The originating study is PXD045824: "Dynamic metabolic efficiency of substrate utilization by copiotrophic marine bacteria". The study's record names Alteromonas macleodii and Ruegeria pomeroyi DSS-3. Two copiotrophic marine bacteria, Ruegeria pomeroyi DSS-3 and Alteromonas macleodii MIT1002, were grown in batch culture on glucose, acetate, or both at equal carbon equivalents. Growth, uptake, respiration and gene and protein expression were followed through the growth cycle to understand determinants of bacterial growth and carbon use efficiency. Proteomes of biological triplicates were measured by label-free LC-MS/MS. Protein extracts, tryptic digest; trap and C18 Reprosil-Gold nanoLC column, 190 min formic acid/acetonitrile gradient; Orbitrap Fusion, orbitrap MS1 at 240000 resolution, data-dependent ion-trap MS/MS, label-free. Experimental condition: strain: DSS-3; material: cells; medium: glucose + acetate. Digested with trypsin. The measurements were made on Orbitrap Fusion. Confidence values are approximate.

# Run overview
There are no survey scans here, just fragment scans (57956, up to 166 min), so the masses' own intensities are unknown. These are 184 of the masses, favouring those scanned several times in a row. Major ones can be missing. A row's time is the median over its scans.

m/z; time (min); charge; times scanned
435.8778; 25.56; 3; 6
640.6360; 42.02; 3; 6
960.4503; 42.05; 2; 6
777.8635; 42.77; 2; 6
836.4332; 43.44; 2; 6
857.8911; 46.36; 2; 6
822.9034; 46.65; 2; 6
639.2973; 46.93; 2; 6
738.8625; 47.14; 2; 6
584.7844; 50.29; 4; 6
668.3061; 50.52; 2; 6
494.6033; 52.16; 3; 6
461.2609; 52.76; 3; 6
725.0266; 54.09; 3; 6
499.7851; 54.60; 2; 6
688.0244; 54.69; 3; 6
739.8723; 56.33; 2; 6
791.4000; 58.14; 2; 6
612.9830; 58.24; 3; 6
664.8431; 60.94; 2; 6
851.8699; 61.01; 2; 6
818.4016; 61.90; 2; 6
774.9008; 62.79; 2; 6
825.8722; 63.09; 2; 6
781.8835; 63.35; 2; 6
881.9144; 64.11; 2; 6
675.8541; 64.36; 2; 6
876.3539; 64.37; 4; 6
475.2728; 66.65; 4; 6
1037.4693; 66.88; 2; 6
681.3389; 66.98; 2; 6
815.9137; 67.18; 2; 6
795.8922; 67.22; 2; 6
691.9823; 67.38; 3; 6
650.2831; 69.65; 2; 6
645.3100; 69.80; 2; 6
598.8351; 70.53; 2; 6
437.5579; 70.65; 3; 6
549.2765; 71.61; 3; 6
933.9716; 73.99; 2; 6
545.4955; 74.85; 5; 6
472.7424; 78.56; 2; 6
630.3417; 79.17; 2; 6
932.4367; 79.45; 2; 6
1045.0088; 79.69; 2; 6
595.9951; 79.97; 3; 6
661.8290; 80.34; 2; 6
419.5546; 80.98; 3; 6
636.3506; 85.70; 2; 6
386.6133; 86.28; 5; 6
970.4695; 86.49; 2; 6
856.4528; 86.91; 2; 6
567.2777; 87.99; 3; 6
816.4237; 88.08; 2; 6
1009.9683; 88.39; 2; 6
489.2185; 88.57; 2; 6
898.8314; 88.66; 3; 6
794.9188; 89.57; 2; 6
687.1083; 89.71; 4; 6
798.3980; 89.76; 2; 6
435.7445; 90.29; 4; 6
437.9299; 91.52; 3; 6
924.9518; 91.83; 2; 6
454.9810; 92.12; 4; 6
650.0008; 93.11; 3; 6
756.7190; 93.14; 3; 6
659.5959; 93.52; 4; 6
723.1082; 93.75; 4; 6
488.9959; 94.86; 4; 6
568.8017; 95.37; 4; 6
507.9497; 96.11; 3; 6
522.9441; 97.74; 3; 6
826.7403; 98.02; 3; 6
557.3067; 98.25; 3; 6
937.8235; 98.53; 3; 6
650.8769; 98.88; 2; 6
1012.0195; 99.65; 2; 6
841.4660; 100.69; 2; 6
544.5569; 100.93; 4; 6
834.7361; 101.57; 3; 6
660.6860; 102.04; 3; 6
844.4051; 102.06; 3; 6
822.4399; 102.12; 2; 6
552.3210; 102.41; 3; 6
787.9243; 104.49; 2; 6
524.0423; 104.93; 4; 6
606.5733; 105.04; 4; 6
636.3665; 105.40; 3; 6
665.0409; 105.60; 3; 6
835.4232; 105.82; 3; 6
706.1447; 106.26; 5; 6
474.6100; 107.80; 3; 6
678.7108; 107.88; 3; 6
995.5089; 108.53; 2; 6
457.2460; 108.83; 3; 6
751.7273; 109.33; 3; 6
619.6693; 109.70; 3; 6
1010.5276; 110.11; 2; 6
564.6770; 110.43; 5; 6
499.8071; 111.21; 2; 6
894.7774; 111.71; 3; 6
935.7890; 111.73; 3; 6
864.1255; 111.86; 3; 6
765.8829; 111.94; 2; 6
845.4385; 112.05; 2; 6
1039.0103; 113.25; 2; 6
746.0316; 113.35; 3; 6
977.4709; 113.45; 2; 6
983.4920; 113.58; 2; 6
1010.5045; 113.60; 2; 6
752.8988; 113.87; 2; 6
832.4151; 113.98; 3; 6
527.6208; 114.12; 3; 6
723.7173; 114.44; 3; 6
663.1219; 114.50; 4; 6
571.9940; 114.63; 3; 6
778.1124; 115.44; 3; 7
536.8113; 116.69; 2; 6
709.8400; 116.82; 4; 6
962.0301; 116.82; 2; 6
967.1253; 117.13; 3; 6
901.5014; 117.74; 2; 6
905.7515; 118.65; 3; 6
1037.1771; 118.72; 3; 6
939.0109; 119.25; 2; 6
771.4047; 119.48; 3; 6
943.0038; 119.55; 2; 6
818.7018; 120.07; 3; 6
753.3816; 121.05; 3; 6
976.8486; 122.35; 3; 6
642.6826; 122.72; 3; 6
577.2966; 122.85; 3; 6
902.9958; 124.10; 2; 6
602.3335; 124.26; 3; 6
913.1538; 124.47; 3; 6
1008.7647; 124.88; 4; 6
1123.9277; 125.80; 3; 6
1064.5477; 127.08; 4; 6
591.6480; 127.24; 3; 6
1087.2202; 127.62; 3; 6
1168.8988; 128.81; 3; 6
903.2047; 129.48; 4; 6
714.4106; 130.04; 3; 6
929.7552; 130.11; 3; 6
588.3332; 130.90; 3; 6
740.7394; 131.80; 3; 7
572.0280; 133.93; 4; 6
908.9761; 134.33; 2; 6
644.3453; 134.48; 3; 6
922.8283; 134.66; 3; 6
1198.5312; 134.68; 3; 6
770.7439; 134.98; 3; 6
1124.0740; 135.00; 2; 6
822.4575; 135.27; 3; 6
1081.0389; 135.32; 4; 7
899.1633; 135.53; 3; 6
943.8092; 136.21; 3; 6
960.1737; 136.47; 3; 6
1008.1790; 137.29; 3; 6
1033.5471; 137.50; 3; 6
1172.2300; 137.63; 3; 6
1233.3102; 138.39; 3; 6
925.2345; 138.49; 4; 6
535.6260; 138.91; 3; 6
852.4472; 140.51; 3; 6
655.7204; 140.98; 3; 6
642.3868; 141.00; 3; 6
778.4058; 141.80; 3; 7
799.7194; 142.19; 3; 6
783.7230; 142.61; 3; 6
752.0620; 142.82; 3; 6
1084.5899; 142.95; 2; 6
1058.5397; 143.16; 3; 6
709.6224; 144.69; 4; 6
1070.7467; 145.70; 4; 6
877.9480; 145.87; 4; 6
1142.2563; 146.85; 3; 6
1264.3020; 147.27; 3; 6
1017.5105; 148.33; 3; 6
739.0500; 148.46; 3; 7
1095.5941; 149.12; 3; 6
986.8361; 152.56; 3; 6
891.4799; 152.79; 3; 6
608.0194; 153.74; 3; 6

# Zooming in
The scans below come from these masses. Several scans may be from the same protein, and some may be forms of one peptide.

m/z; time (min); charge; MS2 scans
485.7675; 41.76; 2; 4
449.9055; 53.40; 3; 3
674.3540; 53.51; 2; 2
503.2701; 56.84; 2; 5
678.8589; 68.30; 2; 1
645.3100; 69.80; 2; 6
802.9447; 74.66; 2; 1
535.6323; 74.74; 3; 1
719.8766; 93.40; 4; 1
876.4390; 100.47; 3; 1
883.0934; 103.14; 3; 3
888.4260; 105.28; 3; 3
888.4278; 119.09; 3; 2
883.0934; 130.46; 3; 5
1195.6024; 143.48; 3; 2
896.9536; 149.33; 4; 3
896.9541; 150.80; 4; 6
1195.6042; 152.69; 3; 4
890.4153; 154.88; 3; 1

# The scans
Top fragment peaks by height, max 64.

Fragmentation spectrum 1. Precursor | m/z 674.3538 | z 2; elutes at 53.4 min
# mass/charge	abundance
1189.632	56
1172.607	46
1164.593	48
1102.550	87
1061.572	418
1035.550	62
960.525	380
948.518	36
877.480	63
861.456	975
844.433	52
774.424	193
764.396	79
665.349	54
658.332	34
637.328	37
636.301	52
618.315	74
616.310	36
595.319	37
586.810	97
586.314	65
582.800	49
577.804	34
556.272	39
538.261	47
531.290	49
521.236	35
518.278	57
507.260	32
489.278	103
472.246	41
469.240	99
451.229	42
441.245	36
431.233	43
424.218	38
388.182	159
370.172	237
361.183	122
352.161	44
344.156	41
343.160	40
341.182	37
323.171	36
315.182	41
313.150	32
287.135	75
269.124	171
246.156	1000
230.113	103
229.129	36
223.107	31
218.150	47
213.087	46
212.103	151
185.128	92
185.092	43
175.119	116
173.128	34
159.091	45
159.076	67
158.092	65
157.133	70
Fragment ions:
175.119	y1 +R
246.156	y2 +A
361.183	y3 +D
489.278	y4 +K
774.424	y6 +VW
861.456	y7 +S
431.233	y7 2+
960.525	y8 +V
1061.572	y9 +T
531.290	y9 2+
1189.632	y10 +Q
595.319	y10 2+
159.076	b2 +GT
287.135	b3 +Q
388.182	b4 +T
1102.550	b10
158.092	y1-NH3
229.129	y2-NH3
344.156	y3-NH3
472.246	y4-NH3
658.332	y5-NH3
844.433	y7-NH3
1172.607	y10-NH3
586.314	y10-H2O 2+
586.810	y10-NH3 2+
637.328	y11-NH3 2+
269.124	b3-H2O
370.172	b4-H2O
469.240	b5-H2O
556.272	b6-H2O
665.349	p-H2O 2+
212.103	int TQ-H2O
230.113	int TQ
315.182	int WK
159.091	Imm-W
Proposed sequence: GTQTVSVWKDAR
Estimated confidence: 99%

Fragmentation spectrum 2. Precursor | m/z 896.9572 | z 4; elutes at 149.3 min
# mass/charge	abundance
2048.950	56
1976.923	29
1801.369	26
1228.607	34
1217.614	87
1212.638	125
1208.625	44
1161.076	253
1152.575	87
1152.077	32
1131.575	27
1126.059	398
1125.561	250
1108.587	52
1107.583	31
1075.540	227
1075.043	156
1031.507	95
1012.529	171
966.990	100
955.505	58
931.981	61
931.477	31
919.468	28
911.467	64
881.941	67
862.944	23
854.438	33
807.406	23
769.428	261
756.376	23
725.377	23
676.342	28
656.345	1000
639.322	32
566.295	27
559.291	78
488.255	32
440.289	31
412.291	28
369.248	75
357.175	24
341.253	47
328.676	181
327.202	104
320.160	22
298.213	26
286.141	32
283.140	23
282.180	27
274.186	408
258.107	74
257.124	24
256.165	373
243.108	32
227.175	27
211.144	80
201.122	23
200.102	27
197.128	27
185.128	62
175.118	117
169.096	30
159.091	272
Fragment ions:
175.118	y1 +R
488.255	y4 +NAQ
559.291	y5 +A
656.345	y6 +P
328.676	y6 2+
769.428	y7 +L
955.505	y8 +W
1012.529	y9 +G
1228.607	y11 +TD
243.108	b3 +GGQ
862.944	b17 2+
639.322	y6-NH3
320.160	y6-NH3 2+
257.124	int ANA
258.107	int GEA
282.180	int LPA
283.140	int PAN
286.141	int GDI
357.175	int QEV
159.091	Imm-W
Proposed sequence: GGQQEVLQAAIDKGDITIVGEAYTDGWLPANAQR
Estimated confidence: 90%
Another precursor seems to contribute: AALLATSEAVQQIFDRLGEMGVDVR, 3+, precursor 897.14. Ions: b3 256.165, y2 274.186, b4 369.248, b5 440.289, y6 676.342

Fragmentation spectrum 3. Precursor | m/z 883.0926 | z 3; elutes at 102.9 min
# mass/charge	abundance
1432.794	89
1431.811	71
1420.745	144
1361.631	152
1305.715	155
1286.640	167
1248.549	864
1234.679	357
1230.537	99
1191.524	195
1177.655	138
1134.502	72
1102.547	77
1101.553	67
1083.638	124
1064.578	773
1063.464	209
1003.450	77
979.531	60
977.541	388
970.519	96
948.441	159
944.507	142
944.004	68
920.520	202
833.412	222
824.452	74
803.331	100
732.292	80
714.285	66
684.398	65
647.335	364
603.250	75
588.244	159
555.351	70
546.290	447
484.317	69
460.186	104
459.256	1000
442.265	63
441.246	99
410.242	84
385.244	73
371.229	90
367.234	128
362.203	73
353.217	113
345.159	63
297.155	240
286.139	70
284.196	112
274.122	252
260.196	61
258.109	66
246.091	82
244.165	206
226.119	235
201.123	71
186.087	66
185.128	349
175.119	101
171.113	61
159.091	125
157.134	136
Fragment ions:
362.203	y4
459.256	y5 +P
546.290	y6 +S
647.335	y7 +T
833.412	y8 +W
948.441	y9 +D
1063.464	y10 +D
1134.502	y11 +A
1191.524	y12 +G
1248.549	y13 +G
1361.631	y14 +I
185.128	b2 +IA
284.196	b3 +V
371.229	b4 +S
484.317	b5 +L
555.351	b6 +A
684.398	b7 +E
970.519	b10 +GTQ
1101.553	b11 +M
1286.640	b13 +NA
441.246	y5-H2O
1230.537	y13-H2O
353.217	b4-H2O
824.452	b9-H2O
157.134	a2
171.113	int AV
186.087	int NA
201.123	int SL
246.091	int MN
258.109	int AEG
286.139	int TSP
159.091	Imm-W
Proposed sequence: IAVSLAEGTQMNAIGGADDWTSPGGTK
Estimated confidence: 99%

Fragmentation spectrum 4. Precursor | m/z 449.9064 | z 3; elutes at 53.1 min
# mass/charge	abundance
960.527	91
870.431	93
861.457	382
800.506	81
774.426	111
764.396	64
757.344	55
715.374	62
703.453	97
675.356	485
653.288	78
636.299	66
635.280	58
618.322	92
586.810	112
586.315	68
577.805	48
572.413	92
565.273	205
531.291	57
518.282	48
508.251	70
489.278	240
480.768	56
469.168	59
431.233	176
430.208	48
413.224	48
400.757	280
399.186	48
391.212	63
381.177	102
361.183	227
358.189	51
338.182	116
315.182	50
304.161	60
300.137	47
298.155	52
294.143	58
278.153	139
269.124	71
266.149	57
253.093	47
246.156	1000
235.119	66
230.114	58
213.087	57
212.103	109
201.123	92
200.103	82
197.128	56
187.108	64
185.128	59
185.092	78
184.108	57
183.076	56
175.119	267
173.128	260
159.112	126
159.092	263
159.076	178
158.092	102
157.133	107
Same neutral mass as scan 1, at another charge and at about the same time. Recurring here: scan 1's y2, y3, y4, y6, y7, y7 2+, y8 and y9 2+.
Fragment ions:
175.119	y1 +R
246.156	y2 +A
361.183	y3 +D
489.278	y4 +K
675.356	y5 +W
338.182	y5 2+
774.426	y6 +V
861.457	y7 +S
431.233	y7 2+
960.527	y8 +V
480.768	y8 2+
531.291	y9 2+ +T
159.076	b2 +GT
158.092	y1-NH3
586.315	y10-H2O 2+
586.810	y10-NH3 2+
269.124	b3-H2O
159.112	int VS-CO
173.128	int TV-CO
187.108	int VS
201.123	int TV
212.103	int TQ-H2O
230.114	int TQ
315.182	int WK
430.208	int WKD
159.092	Imm-W
Proposed sequence: GTQTVSVWKDAR
Estimated confidence: 99%

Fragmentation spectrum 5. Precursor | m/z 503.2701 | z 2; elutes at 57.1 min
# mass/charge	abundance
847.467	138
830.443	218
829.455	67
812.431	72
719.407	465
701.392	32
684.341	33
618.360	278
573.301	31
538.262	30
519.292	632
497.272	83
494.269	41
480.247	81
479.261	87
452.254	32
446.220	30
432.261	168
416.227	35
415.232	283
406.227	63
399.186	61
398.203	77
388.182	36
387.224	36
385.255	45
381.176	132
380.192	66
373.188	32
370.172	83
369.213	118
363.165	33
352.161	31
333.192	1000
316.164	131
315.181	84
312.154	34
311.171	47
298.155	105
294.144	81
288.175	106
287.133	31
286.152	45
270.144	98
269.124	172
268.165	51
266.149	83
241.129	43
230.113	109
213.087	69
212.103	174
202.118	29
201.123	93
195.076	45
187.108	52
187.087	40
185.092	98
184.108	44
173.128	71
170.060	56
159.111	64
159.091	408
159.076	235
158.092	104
Against scan 1, this peptide measures about 342.17 Da lighter. Shared peaks include that scan's b2, b3 and b4. Moved by the same mass: that scan's y6 to 432.261 (y3 here), y7 to 519.292 (y4 here), y8 to 618.360 (y5 here), y9 to 719.407 (y6 here), y10 to 847.467 (y7 here).
Fragment ions:
333.192	y2 +WK
432.261	y3 +V
519.292	y4 +S
618.360	y5 +V
719.407	y6 +T
847.467	y7 +Q
159.076	b2 +GT
287.133	b3 +Q
388.182	b4 +T
315.181	y2-H2O
316.164	y2-NH3
415.232	y3-NH3
701.392	y6-H2O
829.455	y7-H2O
830.443	y7-NH3
269.124	b3-H2O
370.172	b4-H2O
494.269	p-H2O 2+
159.111	int VS-CO
173.128	int TV-CO
187.108	int VS
201.123	int TV
202.118	int TQ-CO
212.103	int TQ-H2O
230.113	int TQ
373.188	int SVW
387.224	int TVSV
159.091	Imm-W
Proposed sequence: GTQTVSVWK
Estimated confidence: 99%

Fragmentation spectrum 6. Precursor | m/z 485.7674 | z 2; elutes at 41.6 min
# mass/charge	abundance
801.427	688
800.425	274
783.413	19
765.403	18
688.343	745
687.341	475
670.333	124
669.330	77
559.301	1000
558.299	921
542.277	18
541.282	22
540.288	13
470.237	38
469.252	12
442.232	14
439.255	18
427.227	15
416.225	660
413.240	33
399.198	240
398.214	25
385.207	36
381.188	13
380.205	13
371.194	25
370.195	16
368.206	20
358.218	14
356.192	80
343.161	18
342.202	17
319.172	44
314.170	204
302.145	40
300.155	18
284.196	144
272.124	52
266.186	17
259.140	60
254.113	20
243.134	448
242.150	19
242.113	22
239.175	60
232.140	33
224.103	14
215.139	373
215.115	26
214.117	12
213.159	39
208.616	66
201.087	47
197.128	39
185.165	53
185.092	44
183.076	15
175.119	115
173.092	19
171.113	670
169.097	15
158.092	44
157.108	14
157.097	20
Fragment ions:
175.119	y1 +R
232.140	y2 +G
319.172	y3 +S
416.225	y4 +P
558.299	y6 +AA
687.341	y7 +E
800.425	y8 +L
171.113	b2 +AV
284.196	b3 +L
413.240	b4 +E
157.108	y1-H2O
158.092	y1-NH3
215.115	y2-NH3
302.145	y3-NH3
398.214	y4-H2O
399.198	y4-NH3
469.252	y5-H2O
470.237	y5-NH3
540.288	y6-H2O
669.330	y7-H2O
266.186	b3-H2O
157.097	int PS-CO
169.097	int AP
173.092	int EA-CO
183.076	int EA-H2O
185.092	int PS
185.165	int VL-CO
201.087	int EA
213.159	int VL
215.139	int LE-CO
224.103	int PSG-H2O
242.113	int PSG
243.134	int LE
254.113	int EAA-H2O
272.124	int EAA
314.170	int LEA
342.202	int VLE
385.207	int LEAA
Proposed sequence: AVLEAAPSGR
Estimated confidence: 99%

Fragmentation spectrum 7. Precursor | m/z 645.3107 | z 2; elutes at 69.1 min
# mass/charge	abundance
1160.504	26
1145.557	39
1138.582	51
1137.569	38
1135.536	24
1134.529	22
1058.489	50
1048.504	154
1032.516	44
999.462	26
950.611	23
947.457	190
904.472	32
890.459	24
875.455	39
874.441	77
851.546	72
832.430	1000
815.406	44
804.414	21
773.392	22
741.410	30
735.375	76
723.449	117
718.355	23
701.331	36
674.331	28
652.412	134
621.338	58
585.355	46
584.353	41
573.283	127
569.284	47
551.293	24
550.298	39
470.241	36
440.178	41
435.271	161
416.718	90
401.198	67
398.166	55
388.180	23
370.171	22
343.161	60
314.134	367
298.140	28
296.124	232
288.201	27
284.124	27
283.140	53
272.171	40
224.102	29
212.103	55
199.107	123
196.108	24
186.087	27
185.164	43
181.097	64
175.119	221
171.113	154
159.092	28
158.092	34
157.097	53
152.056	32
Fragment ions:
175.119	y1 +R
288.201	y2 +L
435.271	y3 +F
550.298	y4 +D
621.338	y5 +A
735.375	y6 +N
832.430	y7 +P
416.718	y7 2+
947.457	y8 +D
1048.504	y9 +T
1145.557	y10 +P
573.283	y10 2+
343.161	b4
158.092	y1-NH3
718.355	y6-NH3
815.406	y7-NH3
224.102	b3-H2O
440.178	b5-H2O
171.113	int PT-CO
181.097	int PT-H2O
186.087	int NA
199.107	int PT
212.103	int PN
283.140	int PNA
296.124	int PTD-H2O
314.134	int PTD
398.166	int DPNA
Proposed sequence: GSPTDPNADFLR
Estimated confidence: 99%

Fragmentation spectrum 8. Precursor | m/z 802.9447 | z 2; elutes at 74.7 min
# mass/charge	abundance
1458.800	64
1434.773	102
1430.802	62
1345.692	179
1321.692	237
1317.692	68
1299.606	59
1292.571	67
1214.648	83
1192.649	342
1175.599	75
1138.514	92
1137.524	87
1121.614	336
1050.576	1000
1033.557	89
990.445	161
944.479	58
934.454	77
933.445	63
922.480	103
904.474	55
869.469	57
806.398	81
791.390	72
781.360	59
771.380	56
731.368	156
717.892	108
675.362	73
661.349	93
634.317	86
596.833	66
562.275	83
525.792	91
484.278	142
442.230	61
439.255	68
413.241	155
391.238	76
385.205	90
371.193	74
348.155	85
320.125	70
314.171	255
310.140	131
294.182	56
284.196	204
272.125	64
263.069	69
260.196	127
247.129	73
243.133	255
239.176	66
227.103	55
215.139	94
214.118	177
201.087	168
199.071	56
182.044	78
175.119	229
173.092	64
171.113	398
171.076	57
Compared with scan 6, this peptide measures about 634.35 Da heavier. Shared peaks include scan 6's b2, b3 and b4. Shifted by that mass: that scan's y4 to 1050.576 (y9 here), y6 to 1192.649 (y11 here), y7 to 1321.692 (y12 here), y8 to 1434.773 (y13 here).
Fragment ions:
260.196	y2 +IK
391.238	y3 +M
1050.576	y9
525.792	y9 2+
1121.614	y10 +A
1192.649	y11 +A
596.833	y11 2+
1321.692	y12 +E
661.349	y12 2+
1434.773	y13 +L
717.892	y13 2+
171.113	b2 +AV
284.196	b3 +L
413.241	b4 +E
484.278	b5 +A
1214.648	b12
1345.692	b13 +M
1033.557	y9-NH3
1317.692	a13
173.092	int EA-CO
201.087	int EA
215.139	int LE-CO
243.133	int LE
272.125	int EAA
314.171	int LEA
385.205	int LEAA
Proposed sequence: AVLEAAPSGRYVMIK
Estimated confidence: 99%

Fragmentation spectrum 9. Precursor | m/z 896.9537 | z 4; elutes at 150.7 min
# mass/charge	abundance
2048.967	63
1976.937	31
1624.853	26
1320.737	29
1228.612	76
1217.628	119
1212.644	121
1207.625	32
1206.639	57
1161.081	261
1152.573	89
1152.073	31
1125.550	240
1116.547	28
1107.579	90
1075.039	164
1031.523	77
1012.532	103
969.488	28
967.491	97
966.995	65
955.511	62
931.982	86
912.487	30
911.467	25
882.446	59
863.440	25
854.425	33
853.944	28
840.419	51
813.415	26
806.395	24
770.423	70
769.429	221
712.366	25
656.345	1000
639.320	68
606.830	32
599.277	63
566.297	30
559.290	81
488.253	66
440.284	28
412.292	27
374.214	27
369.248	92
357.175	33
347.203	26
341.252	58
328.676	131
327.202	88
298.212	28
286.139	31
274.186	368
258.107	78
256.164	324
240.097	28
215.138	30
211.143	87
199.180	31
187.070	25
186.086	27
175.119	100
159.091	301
Same precursor as scan 2. Recurring here: that scan's y4, y5, y6, y6 2+, y7, y8, y9 and y11.
Fragment ions:
175.119	y1 +R
374.214	y3 +AQ
488.253	y4 +N
559.290	y5 +A
656.345	y6 +P
328.676	y6 2+
769.429	y7 +L
955.511	y8 +W
1012.532	y9 +G
1228.612	y11 +TD
599.277	b6
712.366	b7 +L
840.419	b8 +Q
639.320	y6-NH3
853.944	b17-H2O 2+
854.425	b17-NH3 2+
186.086	int GQ
187.070	int GE
211.143	int LP
215.138	int IT
240.097	int QE-H2O
256.164	int AAI
258.107	int QE
286.139	int GDI
357.175	int QEV
159.091	Imm-W
Proposed sequence: GGQQEVLQAAIDKGDITIVGEAYTDGWLPANAQR
Estimated confidence: 90%

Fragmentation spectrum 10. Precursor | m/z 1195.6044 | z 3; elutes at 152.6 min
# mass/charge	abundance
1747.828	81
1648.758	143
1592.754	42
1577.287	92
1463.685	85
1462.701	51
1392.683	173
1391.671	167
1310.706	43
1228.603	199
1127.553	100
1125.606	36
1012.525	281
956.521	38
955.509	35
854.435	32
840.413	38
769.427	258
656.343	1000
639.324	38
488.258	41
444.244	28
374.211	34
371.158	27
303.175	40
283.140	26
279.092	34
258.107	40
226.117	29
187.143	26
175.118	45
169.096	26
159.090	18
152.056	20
Same neutral mass as scan 9, at another charge, but 2 min later. Recurring here: scan 9's y1, y3, y4, y6, y7, y8, y9 and y11.
Fragment ions:
175.118	y1 +R
303.175	y2 +Q
374.211	y3 +A
488.258	y4 +N
656.343	y6 +PA
769.427	y7 +L
955.509	y8 +W
1012.525	y9 +G
1127.553	y10 +D
1228.603	y11 +T
1391.671	y12 +Y
1462.701	y13 +A
1648.758	y15 +GE
1747.828	y16 +V
840.413	b8
639.324	y6-NH3
854.435	b17-NH3 2+
169.096	int PA
258.107	int QE
283.140	int PAN
159.090	Imm-W
1392.683	y12 isotope
Proposed sequence: GGQQEVLQAAIDKGDITIVGEAYTDGWLPANAQR
Estimated confidence: 90%

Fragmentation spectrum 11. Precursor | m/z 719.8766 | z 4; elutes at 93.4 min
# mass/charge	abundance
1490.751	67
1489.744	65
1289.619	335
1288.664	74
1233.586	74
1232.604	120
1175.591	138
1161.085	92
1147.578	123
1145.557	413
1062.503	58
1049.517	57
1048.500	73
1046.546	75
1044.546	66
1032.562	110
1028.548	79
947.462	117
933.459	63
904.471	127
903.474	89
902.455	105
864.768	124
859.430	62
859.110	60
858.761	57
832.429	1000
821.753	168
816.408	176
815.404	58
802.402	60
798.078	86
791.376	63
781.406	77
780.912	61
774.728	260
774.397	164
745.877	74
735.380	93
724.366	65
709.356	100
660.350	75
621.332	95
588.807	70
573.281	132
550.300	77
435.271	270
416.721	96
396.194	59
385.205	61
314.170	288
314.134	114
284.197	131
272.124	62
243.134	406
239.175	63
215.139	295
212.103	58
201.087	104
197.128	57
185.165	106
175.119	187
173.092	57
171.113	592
Fragment ions:
175.119	y1 +R
435.271	y3 +FL
550.300	y4 +D
621.332	y5 +A
735.380	y6 +N
832.429	y7 +P
416.721	y7 2+
947.462	y8 +D
1048.500	y9 +T
1145.557	y10 +P
573.281	y10 2+
1232.604	y11 +S
1289.619	y12 +G
709.356	y13 2+ +K
1161.085	y21 2+
774.397	y21 3+
798.078	y22 3+ +A
821.753	y23 3+ +A
864.768	y24 3+ +E
902.455	y25 3+ +L
171.113	b2 +AV
284.197	b3 +L
815.404	y7-NH3
173.092	int EA-CO
201.087	int EA
212.103	int PN
215.139	int LE-CO
243.134	int LE
272.124	int EAA
314.134	int PTD
314.170	int LEA
385.205	int LEAA
660.350	int PSGRYV
774.728	y21 3+ isotope
816.408	y7-NH3 isotope
Proposed sequence: AVLEAAPSGRYVMIKGSPTDPNADFLR with an M+1 precursor
Estimated confidence: 99%

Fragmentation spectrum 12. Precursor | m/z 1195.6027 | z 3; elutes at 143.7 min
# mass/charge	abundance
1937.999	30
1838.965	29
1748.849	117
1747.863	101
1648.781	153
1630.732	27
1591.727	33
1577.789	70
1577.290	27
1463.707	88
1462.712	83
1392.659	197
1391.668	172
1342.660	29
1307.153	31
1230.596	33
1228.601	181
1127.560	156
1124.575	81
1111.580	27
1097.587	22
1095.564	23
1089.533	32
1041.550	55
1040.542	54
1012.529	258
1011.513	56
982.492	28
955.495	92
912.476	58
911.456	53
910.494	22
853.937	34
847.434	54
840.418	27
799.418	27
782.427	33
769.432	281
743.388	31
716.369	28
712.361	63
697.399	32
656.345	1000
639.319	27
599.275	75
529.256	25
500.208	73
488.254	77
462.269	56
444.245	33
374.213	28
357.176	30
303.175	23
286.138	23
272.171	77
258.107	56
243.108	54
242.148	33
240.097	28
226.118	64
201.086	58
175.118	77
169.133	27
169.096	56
Same neutral mass as scan 9, in a different charge state, but 7 min earlier. The peaks in common include that scan's y1, y3, y4, y6, y7, y8, y9 and y11.
Fragment ions:
175.118	y1 +R
303.175	y2 +Q
374.213	y3 +A
488.254	y4 +N
656.345	y6 +PA
769.432	y7 +L
955.495	y8 +W
1012.529	y9 +G
1127.560	y10 +D
1228.601	y11 +T
1391.668	y12 +Y
1462.712	y13 +A
1591.727	y14 +E
1648.781	y15 +G
243.108	b3 +GGQ
500.208	b5 +QE
599.275	b6 +V
712.361	b7 +L
840.418	b8 +Q
911.456	b9 +A
982.492	b10 +A
1095.564	b11 +I
639.319	y6-NH3
1630.732	y15-H2O
853.937	b17-H2O 2+
169.096	int PA
201.086	int EA
240.097	int QE-H2O
242.148	int LQ
258.107	int QE
286.138	int GDI
357.176	int QEV
1463.707	y13 isotope
Proposed sequence: GGQQEVLQAAIDKGDITIVGEAYTDGWLPANAQR
Estimated confidence: 99%

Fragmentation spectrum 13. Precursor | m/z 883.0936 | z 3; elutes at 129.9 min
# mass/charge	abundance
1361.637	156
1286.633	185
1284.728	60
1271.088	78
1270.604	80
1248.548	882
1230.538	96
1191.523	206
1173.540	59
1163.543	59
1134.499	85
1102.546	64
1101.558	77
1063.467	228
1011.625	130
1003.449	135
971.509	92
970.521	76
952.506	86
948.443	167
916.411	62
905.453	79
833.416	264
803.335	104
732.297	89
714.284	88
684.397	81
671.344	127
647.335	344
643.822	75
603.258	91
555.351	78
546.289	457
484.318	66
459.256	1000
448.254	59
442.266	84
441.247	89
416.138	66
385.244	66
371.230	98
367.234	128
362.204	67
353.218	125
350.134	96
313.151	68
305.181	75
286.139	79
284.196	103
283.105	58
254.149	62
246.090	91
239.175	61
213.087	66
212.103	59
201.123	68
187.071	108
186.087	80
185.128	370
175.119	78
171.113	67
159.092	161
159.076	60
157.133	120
Same precursor as scan 3, but 27 min later. Recurring here: scan 3's y7, y8, y9, y10, y11, y12, y13 and y14.
Fragment ions:
305.181	y3 +GTK
362.204	y4 +G
459.256	y5 +P
546.289	y6 +S
647.335	y7 +T
833.416	y8 +W
948.443	y9 +D
1063.467	y10 +D
1134.499	y11 +A
1191.523	y12 +G
1248.548	y13 +G
1361.637	y14 +I
185.128	b2 +IA
284.196	b3 +V
371.230	b4 +S
484.318	b5 +L
555.351	b6 +A
684.397	b7 +E
970.521	b10 +GTQ
1101.558	b11 +M
1286.633	b13 +NA
441.247	y5-H2O
1230.538	y13-H2O
353.218	b4-H2O
952.506	b10-H2O
157.133	a2
159.076	int GT
171.113	int AV
186.087	int NA
187.071	int EG
201.123	int SL
212.103	int PGG
246.090	int MN
286.139	int TSP
313.151	int PGGT
159.092	Imm-W
Proposed sequence: IAVSLAEGTQMNAIGGADDWTSPGGTK
Estimated confidence: 99%

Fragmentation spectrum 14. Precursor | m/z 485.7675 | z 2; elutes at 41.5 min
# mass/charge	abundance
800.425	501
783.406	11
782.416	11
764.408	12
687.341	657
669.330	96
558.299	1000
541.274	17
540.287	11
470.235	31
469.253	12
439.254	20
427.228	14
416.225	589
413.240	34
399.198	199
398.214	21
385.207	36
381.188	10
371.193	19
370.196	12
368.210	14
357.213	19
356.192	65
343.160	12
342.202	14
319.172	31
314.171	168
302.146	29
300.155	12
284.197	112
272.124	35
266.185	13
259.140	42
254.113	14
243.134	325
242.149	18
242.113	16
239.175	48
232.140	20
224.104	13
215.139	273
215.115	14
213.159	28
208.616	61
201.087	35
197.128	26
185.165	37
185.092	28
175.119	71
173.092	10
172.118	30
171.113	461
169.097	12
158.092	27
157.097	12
The same precursor as scan 6 and at about the same time. Recurring here: scan 6's b4, y1, y2, y3, y4, y6, y7 and y8.
Fragment ions:
175.119	y1 +R
232.140	y2 +G
319.172	y3 +S
416.225	y4 +P
558.299	y6 +AA
687.341	y7 +E
800.425	y8 +L
171.113	b2 +AV
284.197	b3 +L
413.240	b4 +E
158.092	y1-NH3
215.115	y2-NH3
302.146	y3-NH3
398.214	y4-H2O
399.198	y4-NH3
469.253	y5-H2O
470.235	y5-NH3
540.287	y6-H2O
541.274	y6-NH3
669.330	y7-H2O
782.416	y8-H2O
783.406	y8-NH3
266.185	b3-H2O
157.097	int PS-CO
169.097	int AP
173.092	int EA-CO
185.092	int PS
185.165	int VL-CO
201.087	int EA
213.159	int VL
215.139	int LE-CO
224.104	int PSG-H2O
242.113	int PSG
243.134	int LE
254.113	int EAA-H2O
272.124	int EAA
314.171	int LEA
342.202	int VLE
385.207	int LEAA
Proposed sequence: AVLEAAPSGR
Estimated confidence: 99%

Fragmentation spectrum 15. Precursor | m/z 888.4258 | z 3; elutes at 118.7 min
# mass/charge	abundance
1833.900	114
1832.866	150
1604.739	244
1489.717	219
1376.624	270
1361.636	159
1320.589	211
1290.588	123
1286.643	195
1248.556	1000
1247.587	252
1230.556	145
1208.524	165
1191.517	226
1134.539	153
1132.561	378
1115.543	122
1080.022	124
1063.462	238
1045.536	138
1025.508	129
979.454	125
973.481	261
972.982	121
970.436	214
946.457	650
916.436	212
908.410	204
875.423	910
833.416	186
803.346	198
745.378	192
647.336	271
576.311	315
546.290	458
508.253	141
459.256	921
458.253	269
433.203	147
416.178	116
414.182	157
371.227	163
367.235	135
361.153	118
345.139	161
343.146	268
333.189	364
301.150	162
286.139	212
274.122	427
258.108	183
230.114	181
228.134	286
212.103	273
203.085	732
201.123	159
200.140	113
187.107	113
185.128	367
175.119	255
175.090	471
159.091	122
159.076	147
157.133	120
Compared with scan 13, the neutral mass is about 16.00 Da heavier. Shared peaks include that scan's y5, y6, y7, y8, y10, y12, y13 and y14.
Fragment ions:
459.256	y5
546.290	y6 +S
647.336	y7 +T
833.416	y8 +W
1063.462	y10 +DD
1191.517	y12 +GA
1248.556	y13 +G
1361.636	y14 +I
185.128	b2 +IA
371.227	b4 +VS
1230.556	y13-H2O
157.133	a2
212.103	int PGG
228.134	int IGG
258.108	int AEG
286.139	int TSP
416.178	int EGTQ
159.091	Imm-W
Proposed sequence: IAVSLAEGTQM[Oxidation]NAIGGADDWTSPGGTK
Estimated confidence: 90%

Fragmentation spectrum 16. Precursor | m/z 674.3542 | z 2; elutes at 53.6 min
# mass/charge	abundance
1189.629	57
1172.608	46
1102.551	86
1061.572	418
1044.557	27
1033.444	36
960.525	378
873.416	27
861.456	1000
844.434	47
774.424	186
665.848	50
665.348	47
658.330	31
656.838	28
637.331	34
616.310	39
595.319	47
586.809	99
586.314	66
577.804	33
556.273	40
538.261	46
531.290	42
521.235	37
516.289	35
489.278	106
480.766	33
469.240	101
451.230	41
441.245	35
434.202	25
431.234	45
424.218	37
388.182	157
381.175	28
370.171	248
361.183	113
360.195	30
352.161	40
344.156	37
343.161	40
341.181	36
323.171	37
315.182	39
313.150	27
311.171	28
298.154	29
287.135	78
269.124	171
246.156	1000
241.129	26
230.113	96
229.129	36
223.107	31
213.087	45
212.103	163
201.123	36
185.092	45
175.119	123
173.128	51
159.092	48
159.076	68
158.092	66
The same precursor as scan 1 and at about the same time. Recurring here: scan 1's y6, y7, y7 2+, y8, y9, y9 2+, y10 and y10 2+.
Fragment ions:
175.119	y1 +R
246.156	y2 +A
361.183	y3 +D
489.278	y4 +K
774.424	y6 +VW
861.456	y7 +S
431.234	y7 2+
960.525	y8 +V
480.766	y8 2+
1061.572	y9 +T
531.290	y9 2+
1189.629	y10 +Q
595.319	y10 2+
159.076	b2 +GT
287.135	b3 +Q
388.182	b4 +T
1102.551	b10
158.092	y1-NH3
229.129	y2-NH3
344.156	y3-NH3
658.330	y5-NH3
844.434	y7-NH3
1172.608	y10-NH3
586.314	y10-H2O 2+
586.809	y10-NH3 2+
637.331	y11-NH3 2+
269.124	b3-H2O
370.171	b4-H2O
469.240	b5-H2O
556.273	b6-H2O
665.348	p-H2O 2+
212.103	int TQ-H2O
230.113	int TQ
315.182	int WK
159.092	Imm-W
665.848	p-H2O 2+ isotope
Proposed sequence: GTQTVSVWKDAR
Estimated confidence: 99%
Another precursor seems to contribute: ISIC[Carbamidomethyl]NQDGVGGAR, 2+, precursor 673.83. Ions: b2 201.123, y4 360.195, y6 516.289, y9 873.416, y10 1033.444

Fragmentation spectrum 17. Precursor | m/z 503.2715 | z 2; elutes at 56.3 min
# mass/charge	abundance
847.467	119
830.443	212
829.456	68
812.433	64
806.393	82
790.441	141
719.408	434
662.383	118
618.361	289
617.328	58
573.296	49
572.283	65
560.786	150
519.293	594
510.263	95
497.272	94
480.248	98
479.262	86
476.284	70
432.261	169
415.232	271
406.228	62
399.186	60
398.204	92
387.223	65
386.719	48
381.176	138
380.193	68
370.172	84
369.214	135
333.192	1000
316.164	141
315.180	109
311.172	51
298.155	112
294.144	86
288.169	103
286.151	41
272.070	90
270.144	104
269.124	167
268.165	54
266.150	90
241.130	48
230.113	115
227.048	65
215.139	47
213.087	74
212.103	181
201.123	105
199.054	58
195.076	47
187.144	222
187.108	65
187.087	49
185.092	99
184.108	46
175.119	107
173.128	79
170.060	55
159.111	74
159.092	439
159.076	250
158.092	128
Same precursor as scan 5. Recurring here: that scan's b2, y2, y3, y4, y5, y6 and y7.
Fragment ions:
333.192	y2 +WK
432.261	y3 +V
519.293	y4 +S
618.361	y5 +V
719.408	y6 +T
847.467	y7 +Q
159.076	b2 +GT
315.180	y2-H2O
316.164	y2-NH3
415.232	y3-NH3
829.456	y7-H2O
830.443	y7-NH3
269.124	b3-H2O
370.172	b4-H2O
159.111	int VS-CO
173.128	int TV-CO
187.108	int VS
201.123	int TV
212.103	int TQ-H2O
230.113	int TQ
387.223	int TVSV
159.092	Imm-W
Proposed sequence: GTQTVSVWK
Estimated confidence: 99%

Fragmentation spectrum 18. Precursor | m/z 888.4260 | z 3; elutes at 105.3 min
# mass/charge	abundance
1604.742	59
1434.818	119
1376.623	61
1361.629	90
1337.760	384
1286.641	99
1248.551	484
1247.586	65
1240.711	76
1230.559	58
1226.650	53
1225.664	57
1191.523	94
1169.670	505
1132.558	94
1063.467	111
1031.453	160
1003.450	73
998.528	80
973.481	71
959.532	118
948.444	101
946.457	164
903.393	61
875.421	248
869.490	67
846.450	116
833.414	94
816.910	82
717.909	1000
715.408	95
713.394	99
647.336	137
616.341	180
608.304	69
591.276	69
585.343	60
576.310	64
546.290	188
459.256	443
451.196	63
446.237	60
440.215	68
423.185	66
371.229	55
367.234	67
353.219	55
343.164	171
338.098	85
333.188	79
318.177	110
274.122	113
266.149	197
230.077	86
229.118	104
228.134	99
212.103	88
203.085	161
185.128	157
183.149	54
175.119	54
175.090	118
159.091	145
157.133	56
The same precursor as scan 15, but 13 min earlier. Recurring here: scan 15's y5, y6, y7, y8, y10, y12, y13 and y14.
Fragment ions:
459.256	y5
546.290	y6 +S
647.336	y7 +T
833.414	y8 +W
948.444	y9 +D
1063.467	y10 +D
1191.523	y12 +GA
1248.551	y13 +G
1361.629	y14 +I
185.128	b2 +IA
371.229	b4 +VS
353.219	b4-H2O
157.133	a2
212.103	int PGG
228.134	int IGG
343.164	int TSPG
159.091	Imm-W
Proposed sequence: IAVSLAEGTQM[Oxidation]NAIGGADDWTSPGGTK
Estimated confidence: 90%

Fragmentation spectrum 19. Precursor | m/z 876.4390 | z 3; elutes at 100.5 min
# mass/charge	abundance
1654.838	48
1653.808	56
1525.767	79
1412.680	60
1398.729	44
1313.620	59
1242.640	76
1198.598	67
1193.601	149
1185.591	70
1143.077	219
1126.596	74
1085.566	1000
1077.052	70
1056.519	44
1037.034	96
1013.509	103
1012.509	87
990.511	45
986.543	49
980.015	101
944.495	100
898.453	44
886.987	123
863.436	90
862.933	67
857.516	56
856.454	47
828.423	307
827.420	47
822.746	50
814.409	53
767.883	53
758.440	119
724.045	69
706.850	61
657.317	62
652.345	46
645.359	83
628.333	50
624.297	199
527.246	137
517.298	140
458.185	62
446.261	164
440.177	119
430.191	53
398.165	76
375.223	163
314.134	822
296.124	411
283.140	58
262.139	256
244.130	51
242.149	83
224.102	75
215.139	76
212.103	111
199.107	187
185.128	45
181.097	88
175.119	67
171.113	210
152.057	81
Fragment ions:
262.139	y2 +DK
375.223	y3 +I
446.261	y4 +A
517.298	y5 +A
645.359	y6 +Q
758.440	y7 +L
857.516	y8 +V
986.543	y9 +E
886.987	y16 2+
944.495	y17 2+ +D
980.015	y18 2+ +A
1037.034	y19 2+ +N
1085.566	y20 2+ +P
1143.077	y21 2+ +D
1193.601	y22 2+ +T
828.423	y23 3+ +P
458.185	b5
244.130	y2-H2O
628.333	y6-NH3
1077.052	y20-NH3 2+
224.102	b3-H2O
440.177	b5-H2O
171.113	int PT-CO
181.097	int PT-H2O
185.128	int AI
199.107	int PT
212.103	int PN
242.149	int LQ
283.140	int PNA
296.124	int PTD-H2O
314.134	int PTD
398.165	int DPNA
Proposed sequence: GSPTDPNADFLRGGQQEVLQAAIDK
Estimated confidence: 99%
Another precursor seems to contribute: ISALHEVDFLPPPDAQ, 2+, precursor 874.95. Ions: y4 430.191, y5 527.246, y6 624.297, b9 1012.509

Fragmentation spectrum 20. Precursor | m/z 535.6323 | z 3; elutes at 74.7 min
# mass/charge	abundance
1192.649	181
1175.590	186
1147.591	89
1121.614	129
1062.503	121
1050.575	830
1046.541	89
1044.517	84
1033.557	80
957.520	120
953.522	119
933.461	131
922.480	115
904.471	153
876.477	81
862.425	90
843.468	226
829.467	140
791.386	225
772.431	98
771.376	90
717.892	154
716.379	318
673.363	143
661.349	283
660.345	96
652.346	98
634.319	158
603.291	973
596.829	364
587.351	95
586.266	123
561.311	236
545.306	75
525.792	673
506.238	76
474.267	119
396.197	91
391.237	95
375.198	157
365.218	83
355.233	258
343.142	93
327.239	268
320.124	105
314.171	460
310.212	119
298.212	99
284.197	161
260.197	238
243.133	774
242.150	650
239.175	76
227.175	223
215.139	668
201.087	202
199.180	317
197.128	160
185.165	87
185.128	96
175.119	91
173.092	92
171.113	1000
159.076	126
The same neutral mass as scan 8, in a different charge state and at about the same time. Recurring here: that scan's y3, y9, y9 2+, y10, y11, y11 2+, y12 2+ and y13 2+.
Fragment ions:
260.197	y2 +IK
391.237	y3 +M
953.522	y8
1050.575	y9 +P
525.792	y9 2+
1121.614	y10 +A
561.311	y10 2+
1192.649	y11 +A
596.829	y11 2+
661.349	y12 2+ +E
717.892	y13 2+ +L
171.113	b2 +AV
284.197	b3 +L
1033.557	y9-NH3
652.346	y12-H2O 2+
314.171	int LEA
660.345	int PSGRYV
Proposed sequence: AVLEAAPSGRYVMIK
Estimated confidence: 99%
Another precursor seems to contribute: LGALLPMNNK, 2+, precursor 535.81. Ions: b3 242.150, b4 355.233, y3 375.198, y4 506.238, y5 603.291, y6 716.379, y9 957.520

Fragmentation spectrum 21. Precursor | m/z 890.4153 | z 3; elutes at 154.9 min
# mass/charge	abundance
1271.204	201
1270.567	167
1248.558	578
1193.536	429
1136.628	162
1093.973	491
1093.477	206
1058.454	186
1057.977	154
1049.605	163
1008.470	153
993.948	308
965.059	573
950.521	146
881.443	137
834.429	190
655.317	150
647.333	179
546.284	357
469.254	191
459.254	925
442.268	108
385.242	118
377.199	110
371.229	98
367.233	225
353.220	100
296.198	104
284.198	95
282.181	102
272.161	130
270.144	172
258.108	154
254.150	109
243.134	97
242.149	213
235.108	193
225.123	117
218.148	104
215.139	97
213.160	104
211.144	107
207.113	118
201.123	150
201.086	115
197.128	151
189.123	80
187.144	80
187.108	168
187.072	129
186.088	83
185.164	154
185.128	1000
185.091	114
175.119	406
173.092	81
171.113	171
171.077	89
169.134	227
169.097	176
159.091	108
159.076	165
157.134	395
Fragment ions:
459.254	y5
546.284	y6 +S
647.333	y7 +T
1248.558	y13
1057.977	y21 2+
1093.477	y22 2+ +A
1193.536	y24 2+ +SL
185.128	b2 +IA
284.198	b3 +V
371.229	b4 +S
173.092	y4-NH3 2+
353.220	b4-H2O
157.134	a2
186.088	int GGA
242.149	int AIG
254.150	int SLA-H2O
272.161	int SLA
159.091	Imm-W
1093.973	y22 2+ isotope
Proposed sequence: IAVSLAEGTQMNAIGGADDWTSPGGTK, carrying a sodium ion in place of a proton (+21.982 Da) at an undetermined site
Estimated confidence: 40%

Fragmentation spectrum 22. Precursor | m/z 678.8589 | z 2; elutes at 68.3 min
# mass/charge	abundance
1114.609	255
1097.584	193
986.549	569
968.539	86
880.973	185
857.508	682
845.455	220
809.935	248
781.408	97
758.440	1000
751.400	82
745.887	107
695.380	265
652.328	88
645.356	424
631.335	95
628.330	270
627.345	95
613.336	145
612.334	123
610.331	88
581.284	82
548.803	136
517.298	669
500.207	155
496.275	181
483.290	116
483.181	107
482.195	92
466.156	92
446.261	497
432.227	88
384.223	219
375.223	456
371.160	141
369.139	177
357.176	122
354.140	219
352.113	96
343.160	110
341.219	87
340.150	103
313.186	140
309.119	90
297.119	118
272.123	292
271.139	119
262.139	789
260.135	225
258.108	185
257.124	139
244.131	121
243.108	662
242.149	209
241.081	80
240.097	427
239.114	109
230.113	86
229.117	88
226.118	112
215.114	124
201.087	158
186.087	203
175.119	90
Against scan 19, the neutral mass is about 1270.59 Da lighter. Shared peaks include scan 19's y2, y3, y4, y5, y6, y7, y8 and y9.
Fragment ions:
262.139	y2 +DK
375.223	y3 +I
446.261	y4 +A
517.298	y5 +A
645.356	y6 +Q
758.440	y7 +L
857.508	y8 +V
986.549	y9 +E
1114.609	y10 +Q
243.108	b3 +GGQ
500.207	b5 +QE
244.131	y2-H2O
627.345	y6-H2O
628.330	y6-NH3
968.539	y9-H2O
1097.584	y10-NH3
548.803	y10-H2O 2+
354.140	b4-NH3
482.195	b5-H2O
483.181	b5-NH3
215.114	a3
186.087	int GQ
229.117	int EV
230.113	int QE-CO
240.097	int QE-H2O
242.149	int LQ
257.124	int QQ
258.108	int QE
271.139	int QAA
313.186	int LQA
341.219	int VLQ
357.176	int QEV
384.223	int LQAA
Proposed sequence: GGQQEVLQAAIDK
Estimated confidence: 99%

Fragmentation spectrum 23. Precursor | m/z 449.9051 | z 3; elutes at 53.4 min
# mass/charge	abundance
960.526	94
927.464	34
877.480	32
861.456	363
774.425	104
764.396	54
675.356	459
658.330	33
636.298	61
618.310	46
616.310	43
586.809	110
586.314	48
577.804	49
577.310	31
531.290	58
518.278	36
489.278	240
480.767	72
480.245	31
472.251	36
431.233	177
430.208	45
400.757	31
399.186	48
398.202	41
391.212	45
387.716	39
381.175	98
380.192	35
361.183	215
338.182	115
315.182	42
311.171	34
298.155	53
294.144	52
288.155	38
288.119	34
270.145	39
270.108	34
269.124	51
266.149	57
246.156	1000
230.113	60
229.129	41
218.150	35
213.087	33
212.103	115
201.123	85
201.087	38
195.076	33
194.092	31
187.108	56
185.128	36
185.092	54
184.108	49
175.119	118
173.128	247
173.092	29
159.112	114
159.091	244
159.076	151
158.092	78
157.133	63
The same neutral mass as scan 16, at another charge and at about the same time. Recurring here: scan 16's y3, y4, y6, y7, y7 2+, y8, y8 2+ and y9 2+.
Fragment ions:
175.119	y1 +R
246.156	y2 +A
361.183	y3 +D
489.278	y4 +K
675.356	y5 +W
338.182	y5 2+
774.425	y6 +V
387.716	y6 2+
861.456	y7 +S
431.233	y7 2+
960.526	y8 +V
480.767	y8 2+
531.290	y9 2+ +T
159.076	b2 +GT
158.092	y1-NH3
229.129	y2-NH3
472.251	y4-NH3
658.330	y5-NH3
586.314	y10-H2O 2+
586.809	y10-NH3 2+
269.124	b3-H2O
270.108	b3-NH3
159.112	int VS-CO
173.128	int TV-CO
187.108	int VS
201.123	int TV
212.103	int TQ-H2O
230.113	int TQ
270.145	int TVS-H2O
288.155	int TVS
315.182	int WK
430.208	int WKD
159.091	Imm-W
Proposed sequence: GTQTVSVWKDAR
Estimated confidence: 99%

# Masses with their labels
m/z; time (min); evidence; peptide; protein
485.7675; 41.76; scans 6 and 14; AVLEAAPSGR; xylF
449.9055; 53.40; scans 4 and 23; GTQTVSVWKDAR; xylF
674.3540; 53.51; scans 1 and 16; GTQTVSVWKDAR; xylF
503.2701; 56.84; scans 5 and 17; GTQTVSVWK; xylF
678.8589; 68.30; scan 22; GGQQEVLQAAIDK; xylF
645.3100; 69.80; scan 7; GSPTDPNADFLR; xylF
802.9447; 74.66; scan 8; AVLEAAPSGRYVMIK; xylF
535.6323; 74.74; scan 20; AVLEAAPSGRYVMIK; xylF
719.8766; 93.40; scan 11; AVLEAAPSGRYVMIKGSPTDPNADFLR with an M+1 precursor; xylF
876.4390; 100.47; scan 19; GSPTDPNADFLRGGQQEVLQAAIDK; xylF
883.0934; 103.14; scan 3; IAVSLAEGTQMNAIGGADDWTSPGGTK; xylF
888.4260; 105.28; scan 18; IAVSLAEGTQM[Oxidation]NAIGGADDWTSPGGTK; xylF
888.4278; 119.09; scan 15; IAVSLAEGTQM[Oxidation]NAIGGADDWTSPGGTK; xylF
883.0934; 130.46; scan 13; IAVSLAEGTQMNAIGGADDWTSPGGTK; xylF
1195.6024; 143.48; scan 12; GGQQEVLQAAIDKGDITIVGEAYTDGWLPANAQR; xylF
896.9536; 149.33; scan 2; GGQQEVLQAAIDKGDITIVGEAYTDGWLPANAQR; xylF
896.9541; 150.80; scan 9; GGQQEVLQAAIDKGDITIVGEAYTDGWLPANAQR; xylF
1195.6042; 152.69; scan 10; GGQQEVLQAAIDKGDITIVGEAYTDGWLPANAQR; xylF
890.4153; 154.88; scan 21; IAVSLAEGTQMNAIGGADDWTSPGGTK with a sodium ion in place of a proton (+21.982 Da) (unlocalised) (only a guess); xylF, if the peptide is right

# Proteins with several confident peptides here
- Scans 1, 2, 3, 4, 5, 6, 7, 8, 9, 10, 11, 12, 13, 14, 15, 16, 17, 18, 19, 20, 22 and 23: 10 peptides of D-xylose-binding periplasmic protein (xylF, Q5LV41). These scans cover residues 137-197, 254-265 and 274-300 of its 342 residues. Scan 21 may belong here too.